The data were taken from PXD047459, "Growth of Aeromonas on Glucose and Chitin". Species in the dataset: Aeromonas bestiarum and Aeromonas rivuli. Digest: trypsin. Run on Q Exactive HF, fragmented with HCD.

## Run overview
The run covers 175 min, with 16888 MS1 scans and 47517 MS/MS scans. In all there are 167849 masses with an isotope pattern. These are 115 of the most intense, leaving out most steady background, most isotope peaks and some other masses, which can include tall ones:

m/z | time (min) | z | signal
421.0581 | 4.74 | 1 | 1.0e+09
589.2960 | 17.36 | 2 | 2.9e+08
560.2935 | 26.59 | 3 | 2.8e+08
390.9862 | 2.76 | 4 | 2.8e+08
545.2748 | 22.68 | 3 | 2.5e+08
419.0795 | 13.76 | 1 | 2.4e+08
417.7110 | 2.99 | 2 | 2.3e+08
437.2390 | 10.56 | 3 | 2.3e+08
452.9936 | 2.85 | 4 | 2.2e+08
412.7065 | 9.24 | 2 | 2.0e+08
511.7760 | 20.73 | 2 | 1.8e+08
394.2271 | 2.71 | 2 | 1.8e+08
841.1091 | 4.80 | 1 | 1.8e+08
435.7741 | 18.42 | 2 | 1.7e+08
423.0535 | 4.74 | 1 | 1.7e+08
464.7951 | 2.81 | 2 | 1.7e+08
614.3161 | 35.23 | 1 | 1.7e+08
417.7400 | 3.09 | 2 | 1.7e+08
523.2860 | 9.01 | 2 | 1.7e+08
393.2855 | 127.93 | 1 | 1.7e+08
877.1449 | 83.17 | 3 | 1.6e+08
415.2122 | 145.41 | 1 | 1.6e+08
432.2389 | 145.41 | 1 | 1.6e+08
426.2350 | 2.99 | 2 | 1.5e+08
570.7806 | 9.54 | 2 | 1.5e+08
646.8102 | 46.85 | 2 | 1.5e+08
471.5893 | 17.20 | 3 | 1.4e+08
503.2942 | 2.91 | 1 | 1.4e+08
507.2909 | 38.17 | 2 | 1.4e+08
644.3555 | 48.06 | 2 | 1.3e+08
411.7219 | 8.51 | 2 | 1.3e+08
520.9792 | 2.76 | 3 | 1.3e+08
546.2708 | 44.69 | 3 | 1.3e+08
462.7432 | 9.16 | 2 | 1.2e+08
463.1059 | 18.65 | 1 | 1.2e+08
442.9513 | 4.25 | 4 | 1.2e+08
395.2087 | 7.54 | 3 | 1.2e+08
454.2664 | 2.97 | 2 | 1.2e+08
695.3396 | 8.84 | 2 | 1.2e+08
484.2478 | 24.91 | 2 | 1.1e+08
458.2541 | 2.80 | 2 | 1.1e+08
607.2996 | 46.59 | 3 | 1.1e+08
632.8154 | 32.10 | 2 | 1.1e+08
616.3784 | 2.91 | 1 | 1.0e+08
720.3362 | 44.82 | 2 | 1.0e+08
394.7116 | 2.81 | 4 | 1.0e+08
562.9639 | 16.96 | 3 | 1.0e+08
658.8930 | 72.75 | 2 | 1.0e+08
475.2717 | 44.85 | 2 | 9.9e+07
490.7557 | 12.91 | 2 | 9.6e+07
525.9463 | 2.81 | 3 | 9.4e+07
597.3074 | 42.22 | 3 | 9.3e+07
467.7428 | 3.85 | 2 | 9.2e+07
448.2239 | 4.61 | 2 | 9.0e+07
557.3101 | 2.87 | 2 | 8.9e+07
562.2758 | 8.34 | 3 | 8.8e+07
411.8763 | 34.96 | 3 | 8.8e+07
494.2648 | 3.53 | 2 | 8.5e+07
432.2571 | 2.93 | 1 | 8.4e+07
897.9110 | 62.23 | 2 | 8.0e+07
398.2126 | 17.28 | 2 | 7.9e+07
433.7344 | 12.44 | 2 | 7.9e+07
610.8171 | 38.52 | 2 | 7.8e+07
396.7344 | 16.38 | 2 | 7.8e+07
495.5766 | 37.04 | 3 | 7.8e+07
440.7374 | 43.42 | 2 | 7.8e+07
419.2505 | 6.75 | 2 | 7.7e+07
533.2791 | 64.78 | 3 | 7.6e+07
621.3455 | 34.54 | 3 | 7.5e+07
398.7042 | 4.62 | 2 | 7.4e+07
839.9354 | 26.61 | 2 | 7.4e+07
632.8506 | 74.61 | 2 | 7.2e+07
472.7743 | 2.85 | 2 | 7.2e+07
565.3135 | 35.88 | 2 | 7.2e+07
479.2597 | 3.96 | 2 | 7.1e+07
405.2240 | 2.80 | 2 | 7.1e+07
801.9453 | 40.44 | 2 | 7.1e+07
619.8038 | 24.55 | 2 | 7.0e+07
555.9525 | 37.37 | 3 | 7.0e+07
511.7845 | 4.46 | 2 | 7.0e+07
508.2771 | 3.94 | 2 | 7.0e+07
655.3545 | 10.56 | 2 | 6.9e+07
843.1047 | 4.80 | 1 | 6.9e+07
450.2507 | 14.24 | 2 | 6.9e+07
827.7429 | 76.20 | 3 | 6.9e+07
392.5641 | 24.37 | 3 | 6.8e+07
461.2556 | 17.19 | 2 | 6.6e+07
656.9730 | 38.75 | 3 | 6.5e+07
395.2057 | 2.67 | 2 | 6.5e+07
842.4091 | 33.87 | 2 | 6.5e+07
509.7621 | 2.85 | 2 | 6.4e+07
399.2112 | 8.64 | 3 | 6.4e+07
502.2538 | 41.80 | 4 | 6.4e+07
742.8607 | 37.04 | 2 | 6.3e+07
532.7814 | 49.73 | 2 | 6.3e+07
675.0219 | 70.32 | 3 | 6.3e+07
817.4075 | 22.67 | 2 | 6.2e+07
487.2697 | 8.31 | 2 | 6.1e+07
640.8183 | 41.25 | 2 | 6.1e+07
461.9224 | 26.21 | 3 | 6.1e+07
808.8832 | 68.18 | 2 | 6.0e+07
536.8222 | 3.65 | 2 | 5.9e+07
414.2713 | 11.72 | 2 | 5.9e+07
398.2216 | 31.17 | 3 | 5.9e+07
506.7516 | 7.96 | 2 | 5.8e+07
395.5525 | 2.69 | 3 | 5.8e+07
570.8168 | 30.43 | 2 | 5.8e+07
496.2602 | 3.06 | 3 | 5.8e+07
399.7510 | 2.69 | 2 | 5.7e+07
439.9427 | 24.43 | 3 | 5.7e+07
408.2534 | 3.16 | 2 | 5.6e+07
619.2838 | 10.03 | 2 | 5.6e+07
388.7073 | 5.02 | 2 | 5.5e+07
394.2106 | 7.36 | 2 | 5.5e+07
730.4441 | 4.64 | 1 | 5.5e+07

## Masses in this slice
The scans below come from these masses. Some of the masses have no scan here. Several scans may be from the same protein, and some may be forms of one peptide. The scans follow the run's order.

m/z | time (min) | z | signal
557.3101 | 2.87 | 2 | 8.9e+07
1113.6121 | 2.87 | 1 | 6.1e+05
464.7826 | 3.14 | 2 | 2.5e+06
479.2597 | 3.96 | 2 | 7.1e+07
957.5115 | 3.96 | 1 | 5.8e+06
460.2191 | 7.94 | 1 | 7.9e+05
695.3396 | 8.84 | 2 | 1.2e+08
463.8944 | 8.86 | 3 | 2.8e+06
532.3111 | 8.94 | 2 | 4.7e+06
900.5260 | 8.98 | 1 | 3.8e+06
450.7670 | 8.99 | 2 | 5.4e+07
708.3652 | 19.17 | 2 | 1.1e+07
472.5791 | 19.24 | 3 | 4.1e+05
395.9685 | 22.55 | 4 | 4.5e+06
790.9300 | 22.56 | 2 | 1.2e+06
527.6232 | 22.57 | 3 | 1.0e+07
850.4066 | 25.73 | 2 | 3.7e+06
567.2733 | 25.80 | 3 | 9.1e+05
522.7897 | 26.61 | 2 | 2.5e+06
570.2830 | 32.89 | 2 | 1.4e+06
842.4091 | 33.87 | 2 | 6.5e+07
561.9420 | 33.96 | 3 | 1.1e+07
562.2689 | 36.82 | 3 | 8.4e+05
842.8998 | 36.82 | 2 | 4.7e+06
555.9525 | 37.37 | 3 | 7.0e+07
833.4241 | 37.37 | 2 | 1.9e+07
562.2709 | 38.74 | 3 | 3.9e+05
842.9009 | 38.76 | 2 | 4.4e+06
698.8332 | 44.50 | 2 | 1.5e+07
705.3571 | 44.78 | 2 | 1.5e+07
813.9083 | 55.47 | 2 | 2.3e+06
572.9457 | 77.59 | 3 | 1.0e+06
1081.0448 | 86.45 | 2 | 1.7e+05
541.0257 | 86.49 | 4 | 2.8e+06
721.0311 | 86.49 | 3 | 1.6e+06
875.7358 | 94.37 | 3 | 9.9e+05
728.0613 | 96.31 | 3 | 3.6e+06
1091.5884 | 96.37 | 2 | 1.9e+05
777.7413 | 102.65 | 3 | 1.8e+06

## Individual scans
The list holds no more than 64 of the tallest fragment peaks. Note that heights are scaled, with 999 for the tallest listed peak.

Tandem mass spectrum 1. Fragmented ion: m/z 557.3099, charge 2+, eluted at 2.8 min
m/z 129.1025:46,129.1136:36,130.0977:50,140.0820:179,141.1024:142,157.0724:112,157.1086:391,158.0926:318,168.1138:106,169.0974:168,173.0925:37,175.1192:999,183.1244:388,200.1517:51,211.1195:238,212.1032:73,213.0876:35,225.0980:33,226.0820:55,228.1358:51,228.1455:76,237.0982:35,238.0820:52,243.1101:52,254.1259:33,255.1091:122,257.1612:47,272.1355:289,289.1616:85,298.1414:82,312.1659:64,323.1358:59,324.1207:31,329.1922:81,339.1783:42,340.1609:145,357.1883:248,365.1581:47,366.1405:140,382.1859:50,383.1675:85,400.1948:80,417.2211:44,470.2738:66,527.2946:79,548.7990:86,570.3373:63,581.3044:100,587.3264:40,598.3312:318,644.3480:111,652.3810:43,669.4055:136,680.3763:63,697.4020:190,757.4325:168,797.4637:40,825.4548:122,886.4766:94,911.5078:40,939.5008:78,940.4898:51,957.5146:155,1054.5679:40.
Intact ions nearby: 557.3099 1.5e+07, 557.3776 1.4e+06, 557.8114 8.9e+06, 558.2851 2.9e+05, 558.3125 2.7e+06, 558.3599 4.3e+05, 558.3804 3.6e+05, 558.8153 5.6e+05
Fragment ions: 175.12: y1 +R, 289.16: y2 +N, 417.22: y3 +Q, 587.33: y5 +AV, 644.35: y6 +G, 757.43: y7 +L, 886.48: y8 +E, 957.51: y9 +A, 228.15: b2 +RA, 357.19: b3 +E, 470.27: b4 +L, 527.29: b5 +G, 598.33: b6 +A, 697.40: b7 +V, 825.45: b8 +Q, 939.50: b9 +N, 157.11: y1-H2O, 158.09: y1-NH3, 272.14: y2-NH3, 400.19: y3-NH3, 940.49: y9-NH3, 211.12: b2-NH3, 339.18: b3-H2O, 340.16: b3-NH3, 581.30: b6-NH3, 680.38: b7-NH3, 129.11: a1, 200.15: a2, 329.19: a3, 570.34: a6, 669.41: a7, 797.46: a8, 911.51: a9, 548.80: prec-NH3^2+, 228.14: VQ internal, 243.11: QN internal
Assignment: RAELGAVQNR 0.99
Source protein: Flagellin (flaB, A0ABT7PTV1, Aeromonas bestiarum)

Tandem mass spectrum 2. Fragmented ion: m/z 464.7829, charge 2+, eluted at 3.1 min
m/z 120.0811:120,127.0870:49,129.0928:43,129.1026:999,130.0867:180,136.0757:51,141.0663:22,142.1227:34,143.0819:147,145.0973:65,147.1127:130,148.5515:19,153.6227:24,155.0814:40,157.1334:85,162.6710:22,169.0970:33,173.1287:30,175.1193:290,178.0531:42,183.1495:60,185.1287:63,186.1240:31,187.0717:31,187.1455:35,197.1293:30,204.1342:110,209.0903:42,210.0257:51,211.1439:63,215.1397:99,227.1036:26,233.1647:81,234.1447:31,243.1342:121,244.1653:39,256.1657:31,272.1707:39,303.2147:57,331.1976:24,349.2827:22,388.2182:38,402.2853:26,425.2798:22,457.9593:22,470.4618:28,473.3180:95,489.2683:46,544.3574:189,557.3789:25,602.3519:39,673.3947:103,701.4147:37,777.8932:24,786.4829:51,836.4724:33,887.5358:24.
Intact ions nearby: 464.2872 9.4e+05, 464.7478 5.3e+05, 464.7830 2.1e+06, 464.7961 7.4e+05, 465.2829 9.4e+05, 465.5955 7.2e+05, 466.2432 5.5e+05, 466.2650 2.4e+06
Fragment ions: 175.12: y1 +R, 303.21: y2 +K, 402.29: y3 +V, 473.32: y4 +A, 544.36: y5 +A, 673.39: y6 +E, 786.48: y7 +L, 143.08: b2 +AA, 256.17: b3 +L
Assignment: AALEAAVKR 0.99
Source protein: asparagine synthase (glutamine-hydrolyzing) (asnB, A0AAW7I2C4, Aeromonas bestiarum)
Probable co-eluting peptide: KVVLTGPSK [z=2] - 147.11: y1, 234.14: y2, 331.20: y3, 388.22: y4, 489.27: y5, 602.35: y6

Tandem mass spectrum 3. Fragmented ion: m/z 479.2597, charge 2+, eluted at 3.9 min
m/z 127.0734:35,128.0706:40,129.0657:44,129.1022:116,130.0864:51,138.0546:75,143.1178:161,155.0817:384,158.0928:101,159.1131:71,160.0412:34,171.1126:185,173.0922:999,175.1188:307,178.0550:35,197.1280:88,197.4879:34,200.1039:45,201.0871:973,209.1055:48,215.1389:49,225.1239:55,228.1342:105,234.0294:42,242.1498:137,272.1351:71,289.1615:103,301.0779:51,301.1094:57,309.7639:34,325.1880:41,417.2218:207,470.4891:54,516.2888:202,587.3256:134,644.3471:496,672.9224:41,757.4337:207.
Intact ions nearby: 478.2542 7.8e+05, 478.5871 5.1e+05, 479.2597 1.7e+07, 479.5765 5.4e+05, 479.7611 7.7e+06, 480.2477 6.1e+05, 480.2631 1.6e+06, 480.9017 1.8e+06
Against scan 1, the neutral mass is about 156.10 Da lighter. The peaks in common include that scan's y1, y2, y3, y5, y6 and y7. Shifted by that mass: that scan's b3 to 201.09 (b2 here).
Fragment ions: 175.12: y1 +R, 289.16: y2 +N, 417.22: y3 +Q, 516.29: y4 +V, 587.33: y5 +A, 644.35: y6 +G, 757.43: y7 +L, 201.09: b2 +AE, 158.09: y1-NH3, 272.14: y2-NH3, 173.09: a2, 129.07: GA internal, 143.12: LG-CO internal, 171.11: LG internal, 228.13: VQ internal, 242.15: LGA internal
Assignment: AELGAVQNR 0.99
Source protein: Flagellin (flaB, A0ABT7PTV1, Aeromonas bestiarum)

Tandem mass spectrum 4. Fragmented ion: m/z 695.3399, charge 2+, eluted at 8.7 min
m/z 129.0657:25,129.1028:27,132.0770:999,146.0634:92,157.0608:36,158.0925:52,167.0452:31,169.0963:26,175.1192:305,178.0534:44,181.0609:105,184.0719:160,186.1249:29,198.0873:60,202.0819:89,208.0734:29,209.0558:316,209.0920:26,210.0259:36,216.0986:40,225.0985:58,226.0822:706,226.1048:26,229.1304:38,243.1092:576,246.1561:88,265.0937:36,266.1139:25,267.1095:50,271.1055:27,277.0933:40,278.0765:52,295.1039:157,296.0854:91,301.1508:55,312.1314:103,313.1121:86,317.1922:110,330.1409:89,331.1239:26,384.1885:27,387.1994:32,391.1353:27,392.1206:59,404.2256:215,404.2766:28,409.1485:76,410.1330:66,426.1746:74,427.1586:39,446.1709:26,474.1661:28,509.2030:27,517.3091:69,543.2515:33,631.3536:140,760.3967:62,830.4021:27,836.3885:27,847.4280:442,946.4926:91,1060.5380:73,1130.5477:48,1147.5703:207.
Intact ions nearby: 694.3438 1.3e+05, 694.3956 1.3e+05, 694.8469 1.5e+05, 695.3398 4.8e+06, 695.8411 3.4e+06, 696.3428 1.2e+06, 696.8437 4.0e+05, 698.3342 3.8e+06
Fragment ions: 175.12: y1 +R, 246.16: y2 +A, 317.19: y3 +A, 404.23: y4 +S, 517.31: y5 +L, 631.35: y6 +N, 760.40: y7 +E, 847.43: y8 +S, 946.49: y9 +V, 1060.54: y10 +N, 1147.57: y11 +S, 243.11: b2 +NQ, 330.14: b3 +S, 543.25: b5 +NV, 158.09: y1-NH3, 229.13: y2-NH3, 387.20: y4-NH3, 830.40: y8-NH3, 1130.55: y11-NH3, 225.10: b2-H2O, 226.08: b2-NH3, 312.13: b3-H2O, 313.11: b3-NH3, 426.17: b4-H2O, 427.16: b4-NH3, 184.07: SN-H2O internal, 198.09: QS-H2O internal, 202.08: SN internal, 216.10: QS internal, 301.15: SNV internal, 331.12: SEN internal
Assignment: NQSNVSENLSAAR 0.99
Source protein: Flagellin (flaB, A0ABT7PTV1, Aeromonas bestiarum)

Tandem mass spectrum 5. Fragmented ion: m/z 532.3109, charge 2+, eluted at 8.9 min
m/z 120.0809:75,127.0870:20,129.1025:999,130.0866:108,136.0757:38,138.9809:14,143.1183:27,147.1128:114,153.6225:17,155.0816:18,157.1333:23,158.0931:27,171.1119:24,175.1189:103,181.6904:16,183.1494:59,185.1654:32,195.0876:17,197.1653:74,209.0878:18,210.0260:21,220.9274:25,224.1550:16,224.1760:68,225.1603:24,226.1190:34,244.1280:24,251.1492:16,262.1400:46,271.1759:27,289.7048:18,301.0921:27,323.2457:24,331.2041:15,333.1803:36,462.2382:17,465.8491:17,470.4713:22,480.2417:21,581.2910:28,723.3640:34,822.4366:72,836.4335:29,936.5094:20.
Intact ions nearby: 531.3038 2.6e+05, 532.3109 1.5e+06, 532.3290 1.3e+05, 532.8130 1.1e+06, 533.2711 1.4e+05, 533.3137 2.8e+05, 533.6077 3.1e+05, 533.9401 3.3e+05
Fragment ions: 147.11: y1 +K, 262.14: y2 +D, 333.18: y3 +A, 480.24: y4 +F, 581.29: y5 +T, 723.36: y7 +AA, 822.44: y8 +V, 129.10: y1-H2O, 130.09: y1-NH3, 244.13: y2-H2O, 462.24: y4-H2O, 224.18: b2-H2O, 225.16: b2-NH3, 323.25: b3-H2O, 120.08: F immonium
Assignment: KLVAATFADK 0.99
Source protein: Acetylornithine aminotransferase (argD, A0ABT7PXZ6, Aeromonas bestiarum)

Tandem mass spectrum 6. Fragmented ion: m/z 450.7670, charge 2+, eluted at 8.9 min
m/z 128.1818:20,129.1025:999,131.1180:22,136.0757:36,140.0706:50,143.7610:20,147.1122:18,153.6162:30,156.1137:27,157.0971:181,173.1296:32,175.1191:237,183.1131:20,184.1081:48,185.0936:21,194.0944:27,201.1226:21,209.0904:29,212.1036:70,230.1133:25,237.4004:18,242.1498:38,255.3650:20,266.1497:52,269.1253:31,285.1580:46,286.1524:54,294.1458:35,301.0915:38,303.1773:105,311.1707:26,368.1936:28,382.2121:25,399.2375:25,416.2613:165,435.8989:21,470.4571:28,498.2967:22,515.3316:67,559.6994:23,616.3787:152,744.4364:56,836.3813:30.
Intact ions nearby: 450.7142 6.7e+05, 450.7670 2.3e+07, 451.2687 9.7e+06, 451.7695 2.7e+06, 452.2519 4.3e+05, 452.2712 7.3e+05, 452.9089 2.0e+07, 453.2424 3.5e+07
Fragment ions: 175.12: y1 +R, 303.18: y2 +Q, 416.26: y3 +L, 515.33: y4 +V, 616.38: y5 +T, 744.44: y6 +Q, 157.10: b2 +GV, 285.16: b3 +Q, 286.15: y2-NH3, 399.24: y3-NH3, 368.19: b4-H2O, 129.10: a2, 173.13: TV-CO internal, 183.11: TV-H2O internal, 201.12: TV internal, 212.10: QT-H2O internal, 230.11: QT internal, 242.15: LQ internal
Assignment: GVQTVLQR 0.99
Source protein: ATP synthase subunit beta (atpD, A0AAP4N240, Aeromonas bestiarum)

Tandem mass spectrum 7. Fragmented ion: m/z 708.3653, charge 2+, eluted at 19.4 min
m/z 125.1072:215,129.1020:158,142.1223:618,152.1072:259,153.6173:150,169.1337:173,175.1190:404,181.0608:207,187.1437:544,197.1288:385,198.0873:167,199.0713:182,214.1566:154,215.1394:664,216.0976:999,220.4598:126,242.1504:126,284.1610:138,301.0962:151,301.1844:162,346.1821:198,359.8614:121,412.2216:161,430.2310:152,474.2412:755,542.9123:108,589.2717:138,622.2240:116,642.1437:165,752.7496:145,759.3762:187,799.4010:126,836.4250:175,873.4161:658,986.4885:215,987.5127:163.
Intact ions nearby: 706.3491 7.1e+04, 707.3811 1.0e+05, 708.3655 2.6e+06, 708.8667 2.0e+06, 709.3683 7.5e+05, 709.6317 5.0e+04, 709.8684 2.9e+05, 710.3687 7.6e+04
Fragment ions: 175.12: y1 +R, 346.18: y3 +GN, 474.24: y4 +Q, 589.27: y5 +D, 759.38: y7 +GL, 873.42: y8 +N, 986.49: y9 +I, 215.14: b2 +LT, 430.23: b4 +SQ, 197.13: b2-H2O, 284.16: b3-H2O, 412.22: b4-H2O, 187.14: a2, 198.09: SQ-H2O internal, 214.16: QI-CO internal, 216.10: SQ internal, 242.15: QI internal
Assignment: LTSQINGLDQGNR 0.99
Source protein: a variant or close relative of Flagellin (flaB, A0ABT7PTV1, Aeromonas bestiarum)

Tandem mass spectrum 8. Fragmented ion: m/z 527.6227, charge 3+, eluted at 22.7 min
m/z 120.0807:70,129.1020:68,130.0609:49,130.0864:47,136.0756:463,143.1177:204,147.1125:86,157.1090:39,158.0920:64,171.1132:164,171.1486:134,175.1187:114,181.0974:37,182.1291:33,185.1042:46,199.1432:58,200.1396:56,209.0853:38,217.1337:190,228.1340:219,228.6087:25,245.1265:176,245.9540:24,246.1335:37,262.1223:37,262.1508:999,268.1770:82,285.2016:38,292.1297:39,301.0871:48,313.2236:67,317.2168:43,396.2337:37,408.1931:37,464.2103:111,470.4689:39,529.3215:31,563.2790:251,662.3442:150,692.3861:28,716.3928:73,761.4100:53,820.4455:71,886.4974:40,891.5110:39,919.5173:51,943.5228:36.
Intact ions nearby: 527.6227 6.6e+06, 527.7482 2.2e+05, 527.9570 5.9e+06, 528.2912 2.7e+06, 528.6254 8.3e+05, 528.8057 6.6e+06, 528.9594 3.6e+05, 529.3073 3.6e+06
Fragment ions: 175.12: y1 +R, 262.15: y2 +S, 464.21: y4 +SD, 563.28: y5 +V, 662.34: y6 +V, 761.41: y7 +V, 285.20: b2 +KR, 529.32: b4 +PF, 692.39: b5 +Y, 820.45: b6 +Q, 919.52: b7 +V, 157.11: y1-H2O, 158.09: y1-NH3, 245.13: y2-NH3, 268.18: b2-NH3, 171.15: VV-CO internal, 199.14: VV internal, 200.14: QV-CO internal, 228.13: QV internal, 292.13: YQ internal, 408.19: PFY internal, 120.08: F immonium, 136.08: Y immonium
Assignment: KRPFYQVVVSDSR 0.99
Source protein: Small ribosomal subunit protein bS16 (rpsP, A0AAP4JDK8, Aeromonas bestiarum)

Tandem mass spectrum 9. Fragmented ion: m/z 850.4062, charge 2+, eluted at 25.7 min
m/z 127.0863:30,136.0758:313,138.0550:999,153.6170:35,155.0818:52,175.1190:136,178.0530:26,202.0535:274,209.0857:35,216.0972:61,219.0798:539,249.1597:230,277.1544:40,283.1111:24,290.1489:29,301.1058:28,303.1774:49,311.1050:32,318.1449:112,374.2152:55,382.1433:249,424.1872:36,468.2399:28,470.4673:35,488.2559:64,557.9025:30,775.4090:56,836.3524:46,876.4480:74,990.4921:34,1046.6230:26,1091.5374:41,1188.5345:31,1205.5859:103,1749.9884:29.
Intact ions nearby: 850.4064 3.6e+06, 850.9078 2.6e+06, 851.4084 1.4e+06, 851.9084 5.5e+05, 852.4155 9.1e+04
Fragment ions: 175.12: y1 +R, 303.18: y2 +Q, 374.22: y3 +A, 488.26: y4 +N, 775.41: y7 +SSL, 876.45: y8 +T, 990.49: y9 +N, 1091.54: y10 +T, 1205.59: y11 +N, 219.08: b2 +AM(+15.99), 382.14: b3 +Y, 155.08: b2-CH4SO, 318.14: b3-CH4SO, 216.10: NT internal, 249.16: YI-CO internal, 277.15: YI internal, 283.11: M(+15.99)Y-CO internal, 311.11: M(+15.99)Y internal, 424.19: M(+15.99)YI internal, 136.08: Y immonium
Assignment: AM(+15.99)YINTNTSSLNAQR 0.99
Source protein: Flagellin (flaB, A0ABT7PTV1, Aeromonas bestiarum)

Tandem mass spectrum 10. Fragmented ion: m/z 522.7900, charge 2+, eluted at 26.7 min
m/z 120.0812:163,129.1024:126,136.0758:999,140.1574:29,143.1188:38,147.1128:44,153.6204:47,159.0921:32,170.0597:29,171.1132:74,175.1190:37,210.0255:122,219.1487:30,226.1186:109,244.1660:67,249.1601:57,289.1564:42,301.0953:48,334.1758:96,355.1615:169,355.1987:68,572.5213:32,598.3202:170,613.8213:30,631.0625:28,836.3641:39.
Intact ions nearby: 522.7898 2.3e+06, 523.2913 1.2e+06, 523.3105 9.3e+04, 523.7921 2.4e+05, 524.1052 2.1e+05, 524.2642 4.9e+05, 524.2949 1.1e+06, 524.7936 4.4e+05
Fragment ions: 147.11: y1 +K, 244.17: y2 +P, 598.32: y5 +PQE, 171.11: b2 +IG, 334.18: b3 +Y, 129.10: y1-H2O, 355.20: y3-H2O, 143.12: a2, 226.12: PQ internal, 355.16: PQE internal, 136.08: Y immonium
Assignment: IGYLPQEPK 0.98
Source protein: Energy-dependent translational throttle protein EttA (ettA, A0AAW7I1K8, Aeromonas bestiarum)

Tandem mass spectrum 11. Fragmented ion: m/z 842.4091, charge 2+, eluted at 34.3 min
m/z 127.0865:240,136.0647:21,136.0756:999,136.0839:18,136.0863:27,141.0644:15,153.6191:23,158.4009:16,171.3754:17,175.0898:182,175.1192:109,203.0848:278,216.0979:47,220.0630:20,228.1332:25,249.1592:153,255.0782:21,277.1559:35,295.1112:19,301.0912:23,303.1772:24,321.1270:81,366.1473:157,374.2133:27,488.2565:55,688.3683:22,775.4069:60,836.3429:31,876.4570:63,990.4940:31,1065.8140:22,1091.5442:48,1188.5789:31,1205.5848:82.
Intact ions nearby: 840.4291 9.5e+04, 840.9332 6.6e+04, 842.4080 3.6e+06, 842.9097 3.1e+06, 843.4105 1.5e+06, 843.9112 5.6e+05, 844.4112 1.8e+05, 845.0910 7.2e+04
Compared with scan 9, this peptide measures about 15.99 Da lighter. Shared peaks include that scan's y2, y3, y4, y7, y8, y9, y10 and y11. Shifted by that mass: scan 9's b2 to 203.08, b3 to 366.15.
Fragment ions: 175.12: y1 +R, 303.18: y2 +Q, 374.21: y3 +A, 488.26: y4 +N, 688.37: y6 +SL, 775.41: y7 +S, 876.46: y8 +T, 990.49: y9 +N, 1091.54: y10 +T, 1205.58: y11 +N, 203.08: b2 +AM, 366.15: b3 +Y, 175.09: a2, 216.10: NT internal, 228.13: IN internal, 249.16: YI-CO internal, 277.16: YI internal, 295.11: MY internal, 136.08: Y immonium
Assignment: AMYINTNTSSLNAQR 0.99
Source protein: Flagellin (flaB, A0ABT7PTV1, Aeromonas bestiarum)

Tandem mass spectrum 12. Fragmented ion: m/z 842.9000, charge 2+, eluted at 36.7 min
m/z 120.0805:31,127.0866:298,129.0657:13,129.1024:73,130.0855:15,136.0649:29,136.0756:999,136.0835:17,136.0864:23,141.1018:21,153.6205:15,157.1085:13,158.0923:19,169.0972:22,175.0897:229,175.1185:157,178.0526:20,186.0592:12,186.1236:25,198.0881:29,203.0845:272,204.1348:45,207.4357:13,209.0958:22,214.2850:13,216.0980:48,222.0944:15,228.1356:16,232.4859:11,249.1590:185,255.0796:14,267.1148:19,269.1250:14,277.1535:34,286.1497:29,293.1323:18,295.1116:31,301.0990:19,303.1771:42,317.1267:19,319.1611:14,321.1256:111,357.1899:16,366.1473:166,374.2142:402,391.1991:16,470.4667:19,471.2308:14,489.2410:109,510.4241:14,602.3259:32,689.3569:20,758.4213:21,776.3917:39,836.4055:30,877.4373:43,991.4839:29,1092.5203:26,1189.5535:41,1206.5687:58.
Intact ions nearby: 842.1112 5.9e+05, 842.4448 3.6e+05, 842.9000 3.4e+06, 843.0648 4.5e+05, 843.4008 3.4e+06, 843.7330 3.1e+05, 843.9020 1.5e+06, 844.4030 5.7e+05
Against scan 11, this peptide measures about 0.98 Da heavier. Recurring here: scan 11's b2, b3, y1, y2 and y3. Shifted by that mass: that scan's y4 to 489.24, y6 to 689.36, y7 to 776.39, y8 to 877.44, y9 to 991.48.
Fragment ions: 175.12: y1 +R, 303.18: y2 +Q, 374.21: y3 +A, 489.24: y4 +N(+0.98), 602.33: y5 +L, 689.36: y6 +S, 776.39: y7 +S, 877.44: y8 +T, 991.48: y9 +N, 1092.52: y10 +T, 1206.57: y11 +N, 203.08: b2 +AM, 366.15: b3 +Y, 157.11: y1-H2O, 158.09: y1-NH3, 286.15: y2-NH3, 357.19: y3-NH3, 471.23: y4-H2O, 1189.55: y11-NH3, 175.09: a2, 198.09: NT-H2O internal, 216.10: NT internal, 228.14: IN internal, 249.16: YI-CO internal, 267.11: MY-CO internal, 277.15: YI internal, 295.11: MY internal, 391.20: YIN internal, 136.08: Y immonium
Assignment: AMYINTNTSSLN(+0.98)AQR 0.99
Source protein: Flagellin (flaB, A0ABT7PTV1, Aeromonas bestiarum)

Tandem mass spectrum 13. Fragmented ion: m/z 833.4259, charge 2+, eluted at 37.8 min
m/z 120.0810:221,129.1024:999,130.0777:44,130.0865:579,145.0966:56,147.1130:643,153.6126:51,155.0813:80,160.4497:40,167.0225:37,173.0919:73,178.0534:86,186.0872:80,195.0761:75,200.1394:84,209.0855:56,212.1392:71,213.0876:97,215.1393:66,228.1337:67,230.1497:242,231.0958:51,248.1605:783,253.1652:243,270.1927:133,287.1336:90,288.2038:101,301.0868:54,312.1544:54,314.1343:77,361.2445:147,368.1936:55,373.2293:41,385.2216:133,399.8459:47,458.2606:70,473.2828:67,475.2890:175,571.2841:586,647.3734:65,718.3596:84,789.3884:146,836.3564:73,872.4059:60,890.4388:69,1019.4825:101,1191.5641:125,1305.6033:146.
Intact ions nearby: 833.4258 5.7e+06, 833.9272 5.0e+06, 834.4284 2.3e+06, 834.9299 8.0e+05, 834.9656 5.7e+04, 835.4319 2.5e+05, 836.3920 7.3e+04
Fragment ions: 147.11: y1 +K, 248.16: y2 +T, 361.24: y3 +L, 475.29: y4 +N, 647.37: y6 +TA, 270.19: b2 +IR, 385.22: b3 +D, 571.28: b5 +AD, 718.36: b6 +F, 789.39: b7 +A, 890.44: b8 +T, 1019.48: b9 +E, 1191.56: b11 +TA, 1305.60: b12 +N, 129.10: y1-H2O, 130.09: y1-NH3, 230.15: y2-H2O, 458.26: y4-NH3, 253.17: b2-NH3, 368.19: b3-NH3, 145.10: AT-CO internal, 155.08: AT-H2O internal, 173.09: AT internal, 186.09: AN internal, 200.14: NL-CO internal, 213.09: TE-H2O internal, 215.14: LT internal, 228.13: NL internal, 231.10: TE internal, 287.13: TAN internal, 120.08: F immonium
Assignment: IRDADFATETANLTK 0.99
Source protein: Flagellin (flaB, A0ABT7PTV1, Aeromonas bestiarum)

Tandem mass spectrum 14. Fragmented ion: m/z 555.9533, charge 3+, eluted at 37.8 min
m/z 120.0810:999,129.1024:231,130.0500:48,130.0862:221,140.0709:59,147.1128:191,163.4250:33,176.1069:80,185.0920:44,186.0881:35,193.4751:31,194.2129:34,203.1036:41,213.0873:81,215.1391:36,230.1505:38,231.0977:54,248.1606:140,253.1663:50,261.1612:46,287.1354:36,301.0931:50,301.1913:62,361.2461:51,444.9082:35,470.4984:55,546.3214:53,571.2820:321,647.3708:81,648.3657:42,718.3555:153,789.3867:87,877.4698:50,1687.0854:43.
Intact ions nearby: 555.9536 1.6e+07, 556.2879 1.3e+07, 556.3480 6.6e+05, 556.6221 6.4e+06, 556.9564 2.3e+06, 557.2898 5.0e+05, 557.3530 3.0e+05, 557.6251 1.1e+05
Same neutral mass as scan 13, in a different charge state and at about the same time. Shared peaks include that scan's b5, b6, b7, y1, y2, y3 and y6.
Fragment ions: 147.11: y1 +K, 248.16: y2 +T, 361.25: y3 +L, 546.32: y5 +AN, 647.37: y6 +T, 877.47: y8 +TE, 571.28: b5, 718.36: b6 +F, 789.39: b7 +A, 129.10: y1-H2O, 130.09: y1-NH3, 230.15: y2-H2O, 253.17: b2-NH3, 186.09: AN internal, 203.10: TE-CO internal, 213.09: TE-H2O internal, 215.14: LT internal, 231.10: TE internal, 287.14: TAN internal, 120.08: F immonium
Assignment: IRDADFATETANLTK 0.99
Source protein: Flagellin (flaB, A0ABT7PTV1, Aeromonas bestiarum)

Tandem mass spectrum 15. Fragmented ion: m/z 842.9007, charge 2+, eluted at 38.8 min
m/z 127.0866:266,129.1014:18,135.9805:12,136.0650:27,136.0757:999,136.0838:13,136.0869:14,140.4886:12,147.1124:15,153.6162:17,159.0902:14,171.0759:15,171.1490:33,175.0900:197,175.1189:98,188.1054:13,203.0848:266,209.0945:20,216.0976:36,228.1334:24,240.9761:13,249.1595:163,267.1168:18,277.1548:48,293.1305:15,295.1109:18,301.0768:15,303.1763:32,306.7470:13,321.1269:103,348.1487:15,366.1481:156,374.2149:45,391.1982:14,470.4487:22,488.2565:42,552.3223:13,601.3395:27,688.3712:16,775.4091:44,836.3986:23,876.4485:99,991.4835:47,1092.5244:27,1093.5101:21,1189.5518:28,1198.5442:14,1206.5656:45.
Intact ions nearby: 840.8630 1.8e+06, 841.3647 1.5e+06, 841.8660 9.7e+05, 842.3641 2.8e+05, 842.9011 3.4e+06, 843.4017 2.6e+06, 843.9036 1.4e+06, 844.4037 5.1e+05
Same precursor as scan 12, but 2 min later. A modification may sit on another residue here, which would move the fragments between the two sites. Recurring here: scan 12's b2, b3, y1, y2, y3, y9, y10 and y11.
Fragment ions: 175.12: y1 +R, 303.18: y2 +Q, 374.21: y3 +A, 488.26: y4 +N, 601.34: y5 +L, 688.37: y6 +S, 775.41: y7 +S, 876.45: y8 +T, 991.48: y9 +N(+0.98), 1092.52: y10 +T, 1206.57: y11 +N, 203.08: b2 +AM, 366.15: b3 +Y, 1189.55: y11-NH3, 175.09: a2, 216.10: NT internal, 228.13: IN internal, 249.16: YI-CO internal, 267.12: MY-CO internal, 277.15: YI internal, 295.11: MY internal, 391.20: YIN internal, 136.08: Y immonium
Assignment: AMYINTN(+0.98)TSSLNAQR 0.99
Source protein: Flagellin (flaB, A0ABT7PTV1, Aeromonas bestiarum)

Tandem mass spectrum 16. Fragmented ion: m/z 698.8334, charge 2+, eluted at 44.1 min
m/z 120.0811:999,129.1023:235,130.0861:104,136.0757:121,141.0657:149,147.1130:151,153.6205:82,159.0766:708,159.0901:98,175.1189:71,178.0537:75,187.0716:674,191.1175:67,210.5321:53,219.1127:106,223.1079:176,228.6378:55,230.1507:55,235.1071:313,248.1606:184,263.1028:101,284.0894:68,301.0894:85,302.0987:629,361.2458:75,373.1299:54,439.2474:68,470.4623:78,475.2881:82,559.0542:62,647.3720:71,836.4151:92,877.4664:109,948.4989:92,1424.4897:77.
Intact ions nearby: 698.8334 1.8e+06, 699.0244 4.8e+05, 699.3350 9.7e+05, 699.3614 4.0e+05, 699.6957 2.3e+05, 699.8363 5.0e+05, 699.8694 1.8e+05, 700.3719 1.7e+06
Compared with scan 13, the neutral mass is about 269.18 Da lighter. Shared peaks include scan 13's y1, y2, y3, y4 and y6. Moved by the same mass: scan 13's b5 to 302.10 (b3 here).
Fragment ions: 147.11: y1 +K, 248.16: y2 +T, 361.25: y3 +L, 475.29: y4 +N, 647.37: y6 +TA, 877.47: y8 +TE, 948.50: y9 +A, 187.07: b2 +DA, 302.10: b3 +D, 129.10: y1-H2O, 130.09: y1-NH3, 230.15: y2-H2O, 284.09: b3-H2O, 159.08: a2, 191.12: FA-CO internal, 219.11: FA internal, 235.11: DF-CO internal, 263.10: DF internal, 120.08: F immonium
Assignment: DADFATETANLTK 0.99
Source protein: Flagellin (flaB, A0ABT7PTV1, Aeromonas bestiarum)

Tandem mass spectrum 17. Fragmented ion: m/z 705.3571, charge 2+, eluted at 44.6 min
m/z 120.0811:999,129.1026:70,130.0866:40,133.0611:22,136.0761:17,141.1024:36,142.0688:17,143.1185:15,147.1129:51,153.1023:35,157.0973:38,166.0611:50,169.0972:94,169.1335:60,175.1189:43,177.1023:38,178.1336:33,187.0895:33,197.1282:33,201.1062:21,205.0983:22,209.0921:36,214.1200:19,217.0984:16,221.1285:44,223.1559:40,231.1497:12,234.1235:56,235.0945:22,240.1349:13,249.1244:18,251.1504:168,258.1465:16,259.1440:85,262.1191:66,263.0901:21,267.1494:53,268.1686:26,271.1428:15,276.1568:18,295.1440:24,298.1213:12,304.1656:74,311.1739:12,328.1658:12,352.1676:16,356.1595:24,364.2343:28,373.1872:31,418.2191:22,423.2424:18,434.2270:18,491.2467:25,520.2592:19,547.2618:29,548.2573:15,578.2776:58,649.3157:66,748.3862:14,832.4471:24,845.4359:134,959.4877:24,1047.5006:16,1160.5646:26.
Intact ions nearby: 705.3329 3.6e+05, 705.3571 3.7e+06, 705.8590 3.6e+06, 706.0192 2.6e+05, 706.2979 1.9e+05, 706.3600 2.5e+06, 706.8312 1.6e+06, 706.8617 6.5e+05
Fragment ions: 147.11: y1 +K, 276.16: y2 +E, 434.23: y4 +SA, 491.25: y5 +G, 578.28: y6 +S, 649.32: y7 +A, 748.39: y8 +V, 845.44: y9 +P, 959.49: y10 +N, 157.10: b2 +VG, 304.17: b3 +F, 130.09: y1-NH3, 258.15: y2-H2O, 547.26: b5-H2O, 548.26: b5-NH3, 129.10: a2, 169.13: PV-CO internal, 177.10: GF-CO internal, 197.13: PV internal, 205.10: GF internal, 234.12: FN-CO internal, 262.12: FN internal, 267.15: FF-CO internal, 295.14: FF internal, 311.17: NPV internal, 352.17: GFF internal, 120.08: F immonium
Assignment: VGFFNPVASGSAEK 0.99
Source protein: Small ribosomal subunit protein bS16 (rpsP, A0AAP4JDK8, Aeromonas bestiarum)

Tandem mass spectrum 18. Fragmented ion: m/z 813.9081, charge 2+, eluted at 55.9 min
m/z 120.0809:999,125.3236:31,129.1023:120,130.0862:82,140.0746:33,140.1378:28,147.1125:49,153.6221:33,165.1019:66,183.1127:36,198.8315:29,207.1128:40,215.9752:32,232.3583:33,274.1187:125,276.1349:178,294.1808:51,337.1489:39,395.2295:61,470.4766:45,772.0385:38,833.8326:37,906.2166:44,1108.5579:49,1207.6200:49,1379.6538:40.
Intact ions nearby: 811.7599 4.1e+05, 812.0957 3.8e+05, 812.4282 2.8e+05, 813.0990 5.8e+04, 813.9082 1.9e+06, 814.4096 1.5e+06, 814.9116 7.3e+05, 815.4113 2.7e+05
Fragment ions: 147.11: y1 +K, 294.18: y2 +F, 395.23: y3 +T, 1108.56: y11, 1207.62: y12 +V, 129.10: y1-H2O, 130.09: y1-NH3, 274.12: b3-H2O, 276.13: FQ internal, 120.08: F immonium
Assignment: GSFQVGADAGQTITFK 0.90
Source protein: Flagellin (flaB, A0ABT7PTV1, Aeromonas bestiarum)

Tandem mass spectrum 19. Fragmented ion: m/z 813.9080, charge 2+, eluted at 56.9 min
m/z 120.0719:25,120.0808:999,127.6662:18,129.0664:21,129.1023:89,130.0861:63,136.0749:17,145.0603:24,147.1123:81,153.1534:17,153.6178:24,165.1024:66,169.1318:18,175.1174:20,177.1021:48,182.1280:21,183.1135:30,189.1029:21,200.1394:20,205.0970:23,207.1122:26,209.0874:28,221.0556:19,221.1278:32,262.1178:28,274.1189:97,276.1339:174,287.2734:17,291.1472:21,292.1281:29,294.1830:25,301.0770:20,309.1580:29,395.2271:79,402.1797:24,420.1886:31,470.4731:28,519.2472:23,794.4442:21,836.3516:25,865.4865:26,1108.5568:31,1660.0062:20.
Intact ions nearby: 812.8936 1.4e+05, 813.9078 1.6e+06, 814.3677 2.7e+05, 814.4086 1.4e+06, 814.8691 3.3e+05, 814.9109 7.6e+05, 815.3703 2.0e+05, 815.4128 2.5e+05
Same precursor as scan 18. Shared peaks include scan 18's y1, y2, y3 and y11.
Fragment ions: 147.11: y1 +K, 294.18: y2 +F, 395.23: y3 +T, 794.44: y7, 865.49: y8 +A, 1108.56: y11 +GAD, 145.06: b2 +GS, 292.13: b3 +F, 420.19: b4 +Q, 519.25: b5 +V, 129.10: y1-H2O, 130.09: y1-NH3, 274.12: b3-H2O, 402.18: b4-H2O, 129.07: GA internal, 276.13: FQ internal, 120.08: F immonium
Assignment: GSFQVGADAGQTITFK 0.99
Source protein: Flagellin (flaB, A0ABT7PTV1, Aeromonas bestiarum)

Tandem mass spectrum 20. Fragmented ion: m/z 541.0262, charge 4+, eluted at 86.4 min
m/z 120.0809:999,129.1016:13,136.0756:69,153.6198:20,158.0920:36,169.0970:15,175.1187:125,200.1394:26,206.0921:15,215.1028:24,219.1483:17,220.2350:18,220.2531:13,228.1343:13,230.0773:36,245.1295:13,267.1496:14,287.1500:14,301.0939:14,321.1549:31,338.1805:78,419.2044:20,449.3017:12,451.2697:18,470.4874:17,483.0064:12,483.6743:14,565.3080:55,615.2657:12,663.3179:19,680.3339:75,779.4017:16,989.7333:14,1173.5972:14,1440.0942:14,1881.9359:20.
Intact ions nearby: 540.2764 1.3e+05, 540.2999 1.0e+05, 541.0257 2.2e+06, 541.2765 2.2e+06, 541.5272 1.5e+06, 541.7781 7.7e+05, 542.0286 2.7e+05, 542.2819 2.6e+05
Fragment ions: 175.12: y1 +R, 338.18: y2 +Y, 451.27: y3 +I, 565.31: y4 +N, 680.33: y5 +D, 779.40: y6 +V, 419.20: b3 +FRD, 158.09: y1-NH3, 321.15: y2-NH3, 287.15: b2-NH3, 200.14: NI-CO internal, 215.10: DV internal, 228.13: NI internal, 230.08: DN internal, 120.08: F immonium, 136.08: Y immonium
Assignment: FRDEGRDVLFFVDNIYR 0.90
Source protein: ATP synthase subunit beta (atpD, A0AAP4N240, Aeromonas bestiarum)

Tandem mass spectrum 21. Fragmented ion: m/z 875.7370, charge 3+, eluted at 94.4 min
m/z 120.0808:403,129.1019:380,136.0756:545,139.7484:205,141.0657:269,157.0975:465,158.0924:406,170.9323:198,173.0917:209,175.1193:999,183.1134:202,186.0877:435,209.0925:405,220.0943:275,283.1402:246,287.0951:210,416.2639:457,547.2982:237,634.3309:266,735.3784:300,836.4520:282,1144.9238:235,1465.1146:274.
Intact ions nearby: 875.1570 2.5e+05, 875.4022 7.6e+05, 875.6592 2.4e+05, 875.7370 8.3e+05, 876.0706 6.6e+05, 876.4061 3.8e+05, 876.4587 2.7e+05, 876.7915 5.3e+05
Fragment ions: 175.12: y1 +R, 416.26: y3 +LQ, 547.30: y4 +M, 634.33: y5 +S, 735.38: y6 +T, 186.09: b2 +NA, 158.09: a2
Assignment: NANDGISVAQTAEGAM(+15.99)DEVTSMLQR via the M+1 peak 0.90
Source protein: Flagellin (flaB, A0ABT7PTV1, Aeromonas bestiarum)

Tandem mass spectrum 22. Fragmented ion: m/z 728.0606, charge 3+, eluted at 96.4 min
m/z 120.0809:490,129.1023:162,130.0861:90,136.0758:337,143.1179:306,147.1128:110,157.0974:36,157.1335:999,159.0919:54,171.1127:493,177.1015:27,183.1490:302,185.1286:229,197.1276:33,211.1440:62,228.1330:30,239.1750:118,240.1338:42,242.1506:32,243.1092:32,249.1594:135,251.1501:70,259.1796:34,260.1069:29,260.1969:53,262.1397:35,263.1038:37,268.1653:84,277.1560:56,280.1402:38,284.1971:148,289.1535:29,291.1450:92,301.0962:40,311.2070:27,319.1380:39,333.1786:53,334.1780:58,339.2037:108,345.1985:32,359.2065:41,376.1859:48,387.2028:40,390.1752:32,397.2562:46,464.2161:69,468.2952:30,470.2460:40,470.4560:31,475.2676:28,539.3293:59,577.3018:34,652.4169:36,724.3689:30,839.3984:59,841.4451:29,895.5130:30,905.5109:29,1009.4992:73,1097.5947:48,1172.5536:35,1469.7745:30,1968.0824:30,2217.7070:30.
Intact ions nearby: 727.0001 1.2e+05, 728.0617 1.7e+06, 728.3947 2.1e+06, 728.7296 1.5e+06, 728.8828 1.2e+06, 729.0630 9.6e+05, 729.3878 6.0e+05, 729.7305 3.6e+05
Fragment ions: 147.11: y1 +K, 260.20: y2 +L, 397.26: y3 +H, 468.30: y4 +A, 539.33: y5 +A, 652.42: y6 +I, 1097.59: y10, 1469.77: y14, 185.13: b2 +AL, 242.15: b3 +G, 841.45: b10, 129.10: y1-H2O, 130.09: y1-NH3, 157.13: a2, 228.13: LGG internal, 260.11: GAM internal, 268.17: PIG internal, 280.14: AAH internal, 319.14: GGGF internal, 339.20: PIGA internal, 470.25: PIGAM internal, 120.08: F immonium
Assignment: ALGGGFPIGAMLTTNEIAAHLK 0.99
Source protein: Acetylornithine aminotransferase (argD, A0ABT7PXZ6, Aeromonas bestiarum)

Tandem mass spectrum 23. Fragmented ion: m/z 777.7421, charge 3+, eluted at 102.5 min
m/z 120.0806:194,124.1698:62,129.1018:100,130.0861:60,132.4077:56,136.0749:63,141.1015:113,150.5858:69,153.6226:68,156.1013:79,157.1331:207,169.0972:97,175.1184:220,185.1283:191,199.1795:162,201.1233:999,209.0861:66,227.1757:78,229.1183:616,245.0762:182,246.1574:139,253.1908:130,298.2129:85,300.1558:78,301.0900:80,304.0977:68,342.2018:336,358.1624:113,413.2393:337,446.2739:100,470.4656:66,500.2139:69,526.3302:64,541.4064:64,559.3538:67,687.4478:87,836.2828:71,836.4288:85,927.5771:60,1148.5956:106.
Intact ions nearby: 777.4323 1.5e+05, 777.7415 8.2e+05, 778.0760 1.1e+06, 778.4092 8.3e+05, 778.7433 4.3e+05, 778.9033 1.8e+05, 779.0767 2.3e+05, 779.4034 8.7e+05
Fragment ions: 175.12: y1 +R, 246.16: y2 +A, 446.27: y4 +TV, 559.35: y5 +L, 687.45: y6 +K, 229.12: b2 +DI, 342.20: b3 +I, 413.24: b4 +A, 526.33: b5 +I, 201.12: a2, 157.13: IA-CO internal, 185.13: IA internal, 199.18: II-CO internal, 227.18: II internal, 245.08: DE internal, 298.21: IIA internal, 304.10: GMD internal, 358.16: DEL internal
Assignment: DIIAILGMDELSEEDKLTVAR 0.90
Source protein: ATP synthase subunit beta (atpD, A0AAP4N240, Aeromonas bestiarum)

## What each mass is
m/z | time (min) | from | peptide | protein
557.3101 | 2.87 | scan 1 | RAELGAVQNR | flaB
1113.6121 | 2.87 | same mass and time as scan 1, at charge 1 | RAELGAVQNR | flaB
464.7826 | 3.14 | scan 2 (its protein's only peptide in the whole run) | AALEAAVKR | asnB (rests on one peptide)
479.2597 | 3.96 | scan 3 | AELGAVQNR | flaB
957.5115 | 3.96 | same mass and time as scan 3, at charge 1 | AELGAVQNR | flaB
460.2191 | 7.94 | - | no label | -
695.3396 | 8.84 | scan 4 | NQSNVSENLSAAR | flaB
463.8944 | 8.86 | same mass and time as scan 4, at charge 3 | NQSNVSENLSAAR | flaB
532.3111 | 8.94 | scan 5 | KLVAATFADK | argD
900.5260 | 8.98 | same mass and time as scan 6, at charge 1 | GVQTVLQR | atpD
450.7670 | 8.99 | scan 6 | GVQTVLQR | atpD
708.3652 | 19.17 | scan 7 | LTSQINGLDQGNR | a variant or close relative of flaB
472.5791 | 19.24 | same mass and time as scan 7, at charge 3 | LTSQINGLDQGNR | a variant or close relative of flaB
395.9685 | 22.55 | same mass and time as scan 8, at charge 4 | KRPFYQVVVSDSR | rpsP
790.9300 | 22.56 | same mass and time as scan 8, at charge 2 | KRPFYQVVVSDSR | rpsP
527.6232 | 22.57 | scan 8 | KRPFYQVVVSDSR | rpsP
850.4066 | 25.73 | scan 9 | AM(+15.99)YINTNTSSLNAQR | flaB
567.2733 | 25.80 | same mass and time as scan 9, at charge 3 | AM(+15.99)YINTNTSSLNAQR | flaB
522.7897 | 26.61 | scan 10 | IGYLPQEPK | ettA
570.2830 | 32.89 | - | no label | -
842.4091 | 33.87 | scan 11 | AMYINTNTSSLNAQR | flaB
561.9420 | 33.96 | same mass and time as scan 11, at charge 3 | AMYINTNTSSLNAQR | flaB
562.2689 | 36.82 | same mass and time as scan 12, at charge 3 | AMYINTNTSSLN(+0.98)AQR | flaB
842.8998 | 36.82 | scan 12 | AMYINTNTSSLN(+0.98)AQR | flaB
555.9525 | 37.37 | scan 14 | IRDADFATETANLTK | flaB
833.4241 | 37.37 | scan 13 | IRDADFATETANLTK | flaB
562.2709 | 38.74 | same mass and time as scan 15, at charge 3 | AMYINTN(+0.98)TSSLNAQR | flaB
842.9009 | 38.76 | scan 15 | AMYINTN(+0.98)TSSLNAQR | flaB
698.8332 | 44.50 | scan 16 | DADFATETANLTK | flaB
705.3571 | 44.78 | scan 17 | VGFFNPVASGSAEK | rpsP
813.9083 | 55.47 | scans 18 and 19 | GSFQVGADAGQTITFK | flaB
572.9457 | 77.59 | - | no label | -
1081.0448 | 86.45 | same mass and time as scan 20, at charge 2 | FRDEGRDVLFFVDNIYR | atpD
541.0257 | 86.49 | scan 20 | FRDEGRDVLFFVDNIYR | atpD
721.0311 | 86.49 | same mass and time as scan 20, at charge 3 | FRDEGRDVLFFVDNIYR | atpD
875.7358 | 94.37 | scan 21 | NANDGISVAQTAEGAM(+15.99)DEVTSMLQR via the M+1 peak | flaB
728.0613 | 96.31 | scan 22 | ALGGGFPIGAMLTTNEIAAHLK | argD
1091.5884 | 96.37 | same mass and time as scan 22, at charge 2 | ALGGGFPIGAMLTTNEIAAHLK | argD
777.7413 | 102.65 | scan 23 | DIIAILGMDELSEEDKLTVAR | atpD

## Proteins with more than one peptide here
- Scans 1, 3, 4, 7, 9, 11, 12, 13, 14, 15, 16, 18, 19 and 21: 9 peptides of Flagellin (flaB, A0ABT7PTV1, Aeromonas bestiarum) or of its close relatives.
- Scans 5 and 22: 2 peptides of Acetylornithine aminotransferase (argD, A0ABT7PXZ6, Aeromonas bestiarum). These scans cover residues 91-100 and 255-276 of its 405 residues.
- Scans 6, 20 and 23: 3 peptides of ATP synthase subunit beta (atpD, A0AAP4N240, Aeromonas bestiarum). These scans cover residues 233-249, 362-369 and 375-395 of its 462 residues.
- Scans 8 and 17: 2 peptides of Small ribosomal subunit protein bS16 (rpsP, A0AAP4JDK8, Aeromonas bestiarum). These scans cover residues 13-25 and 36-49 of its 82 residues.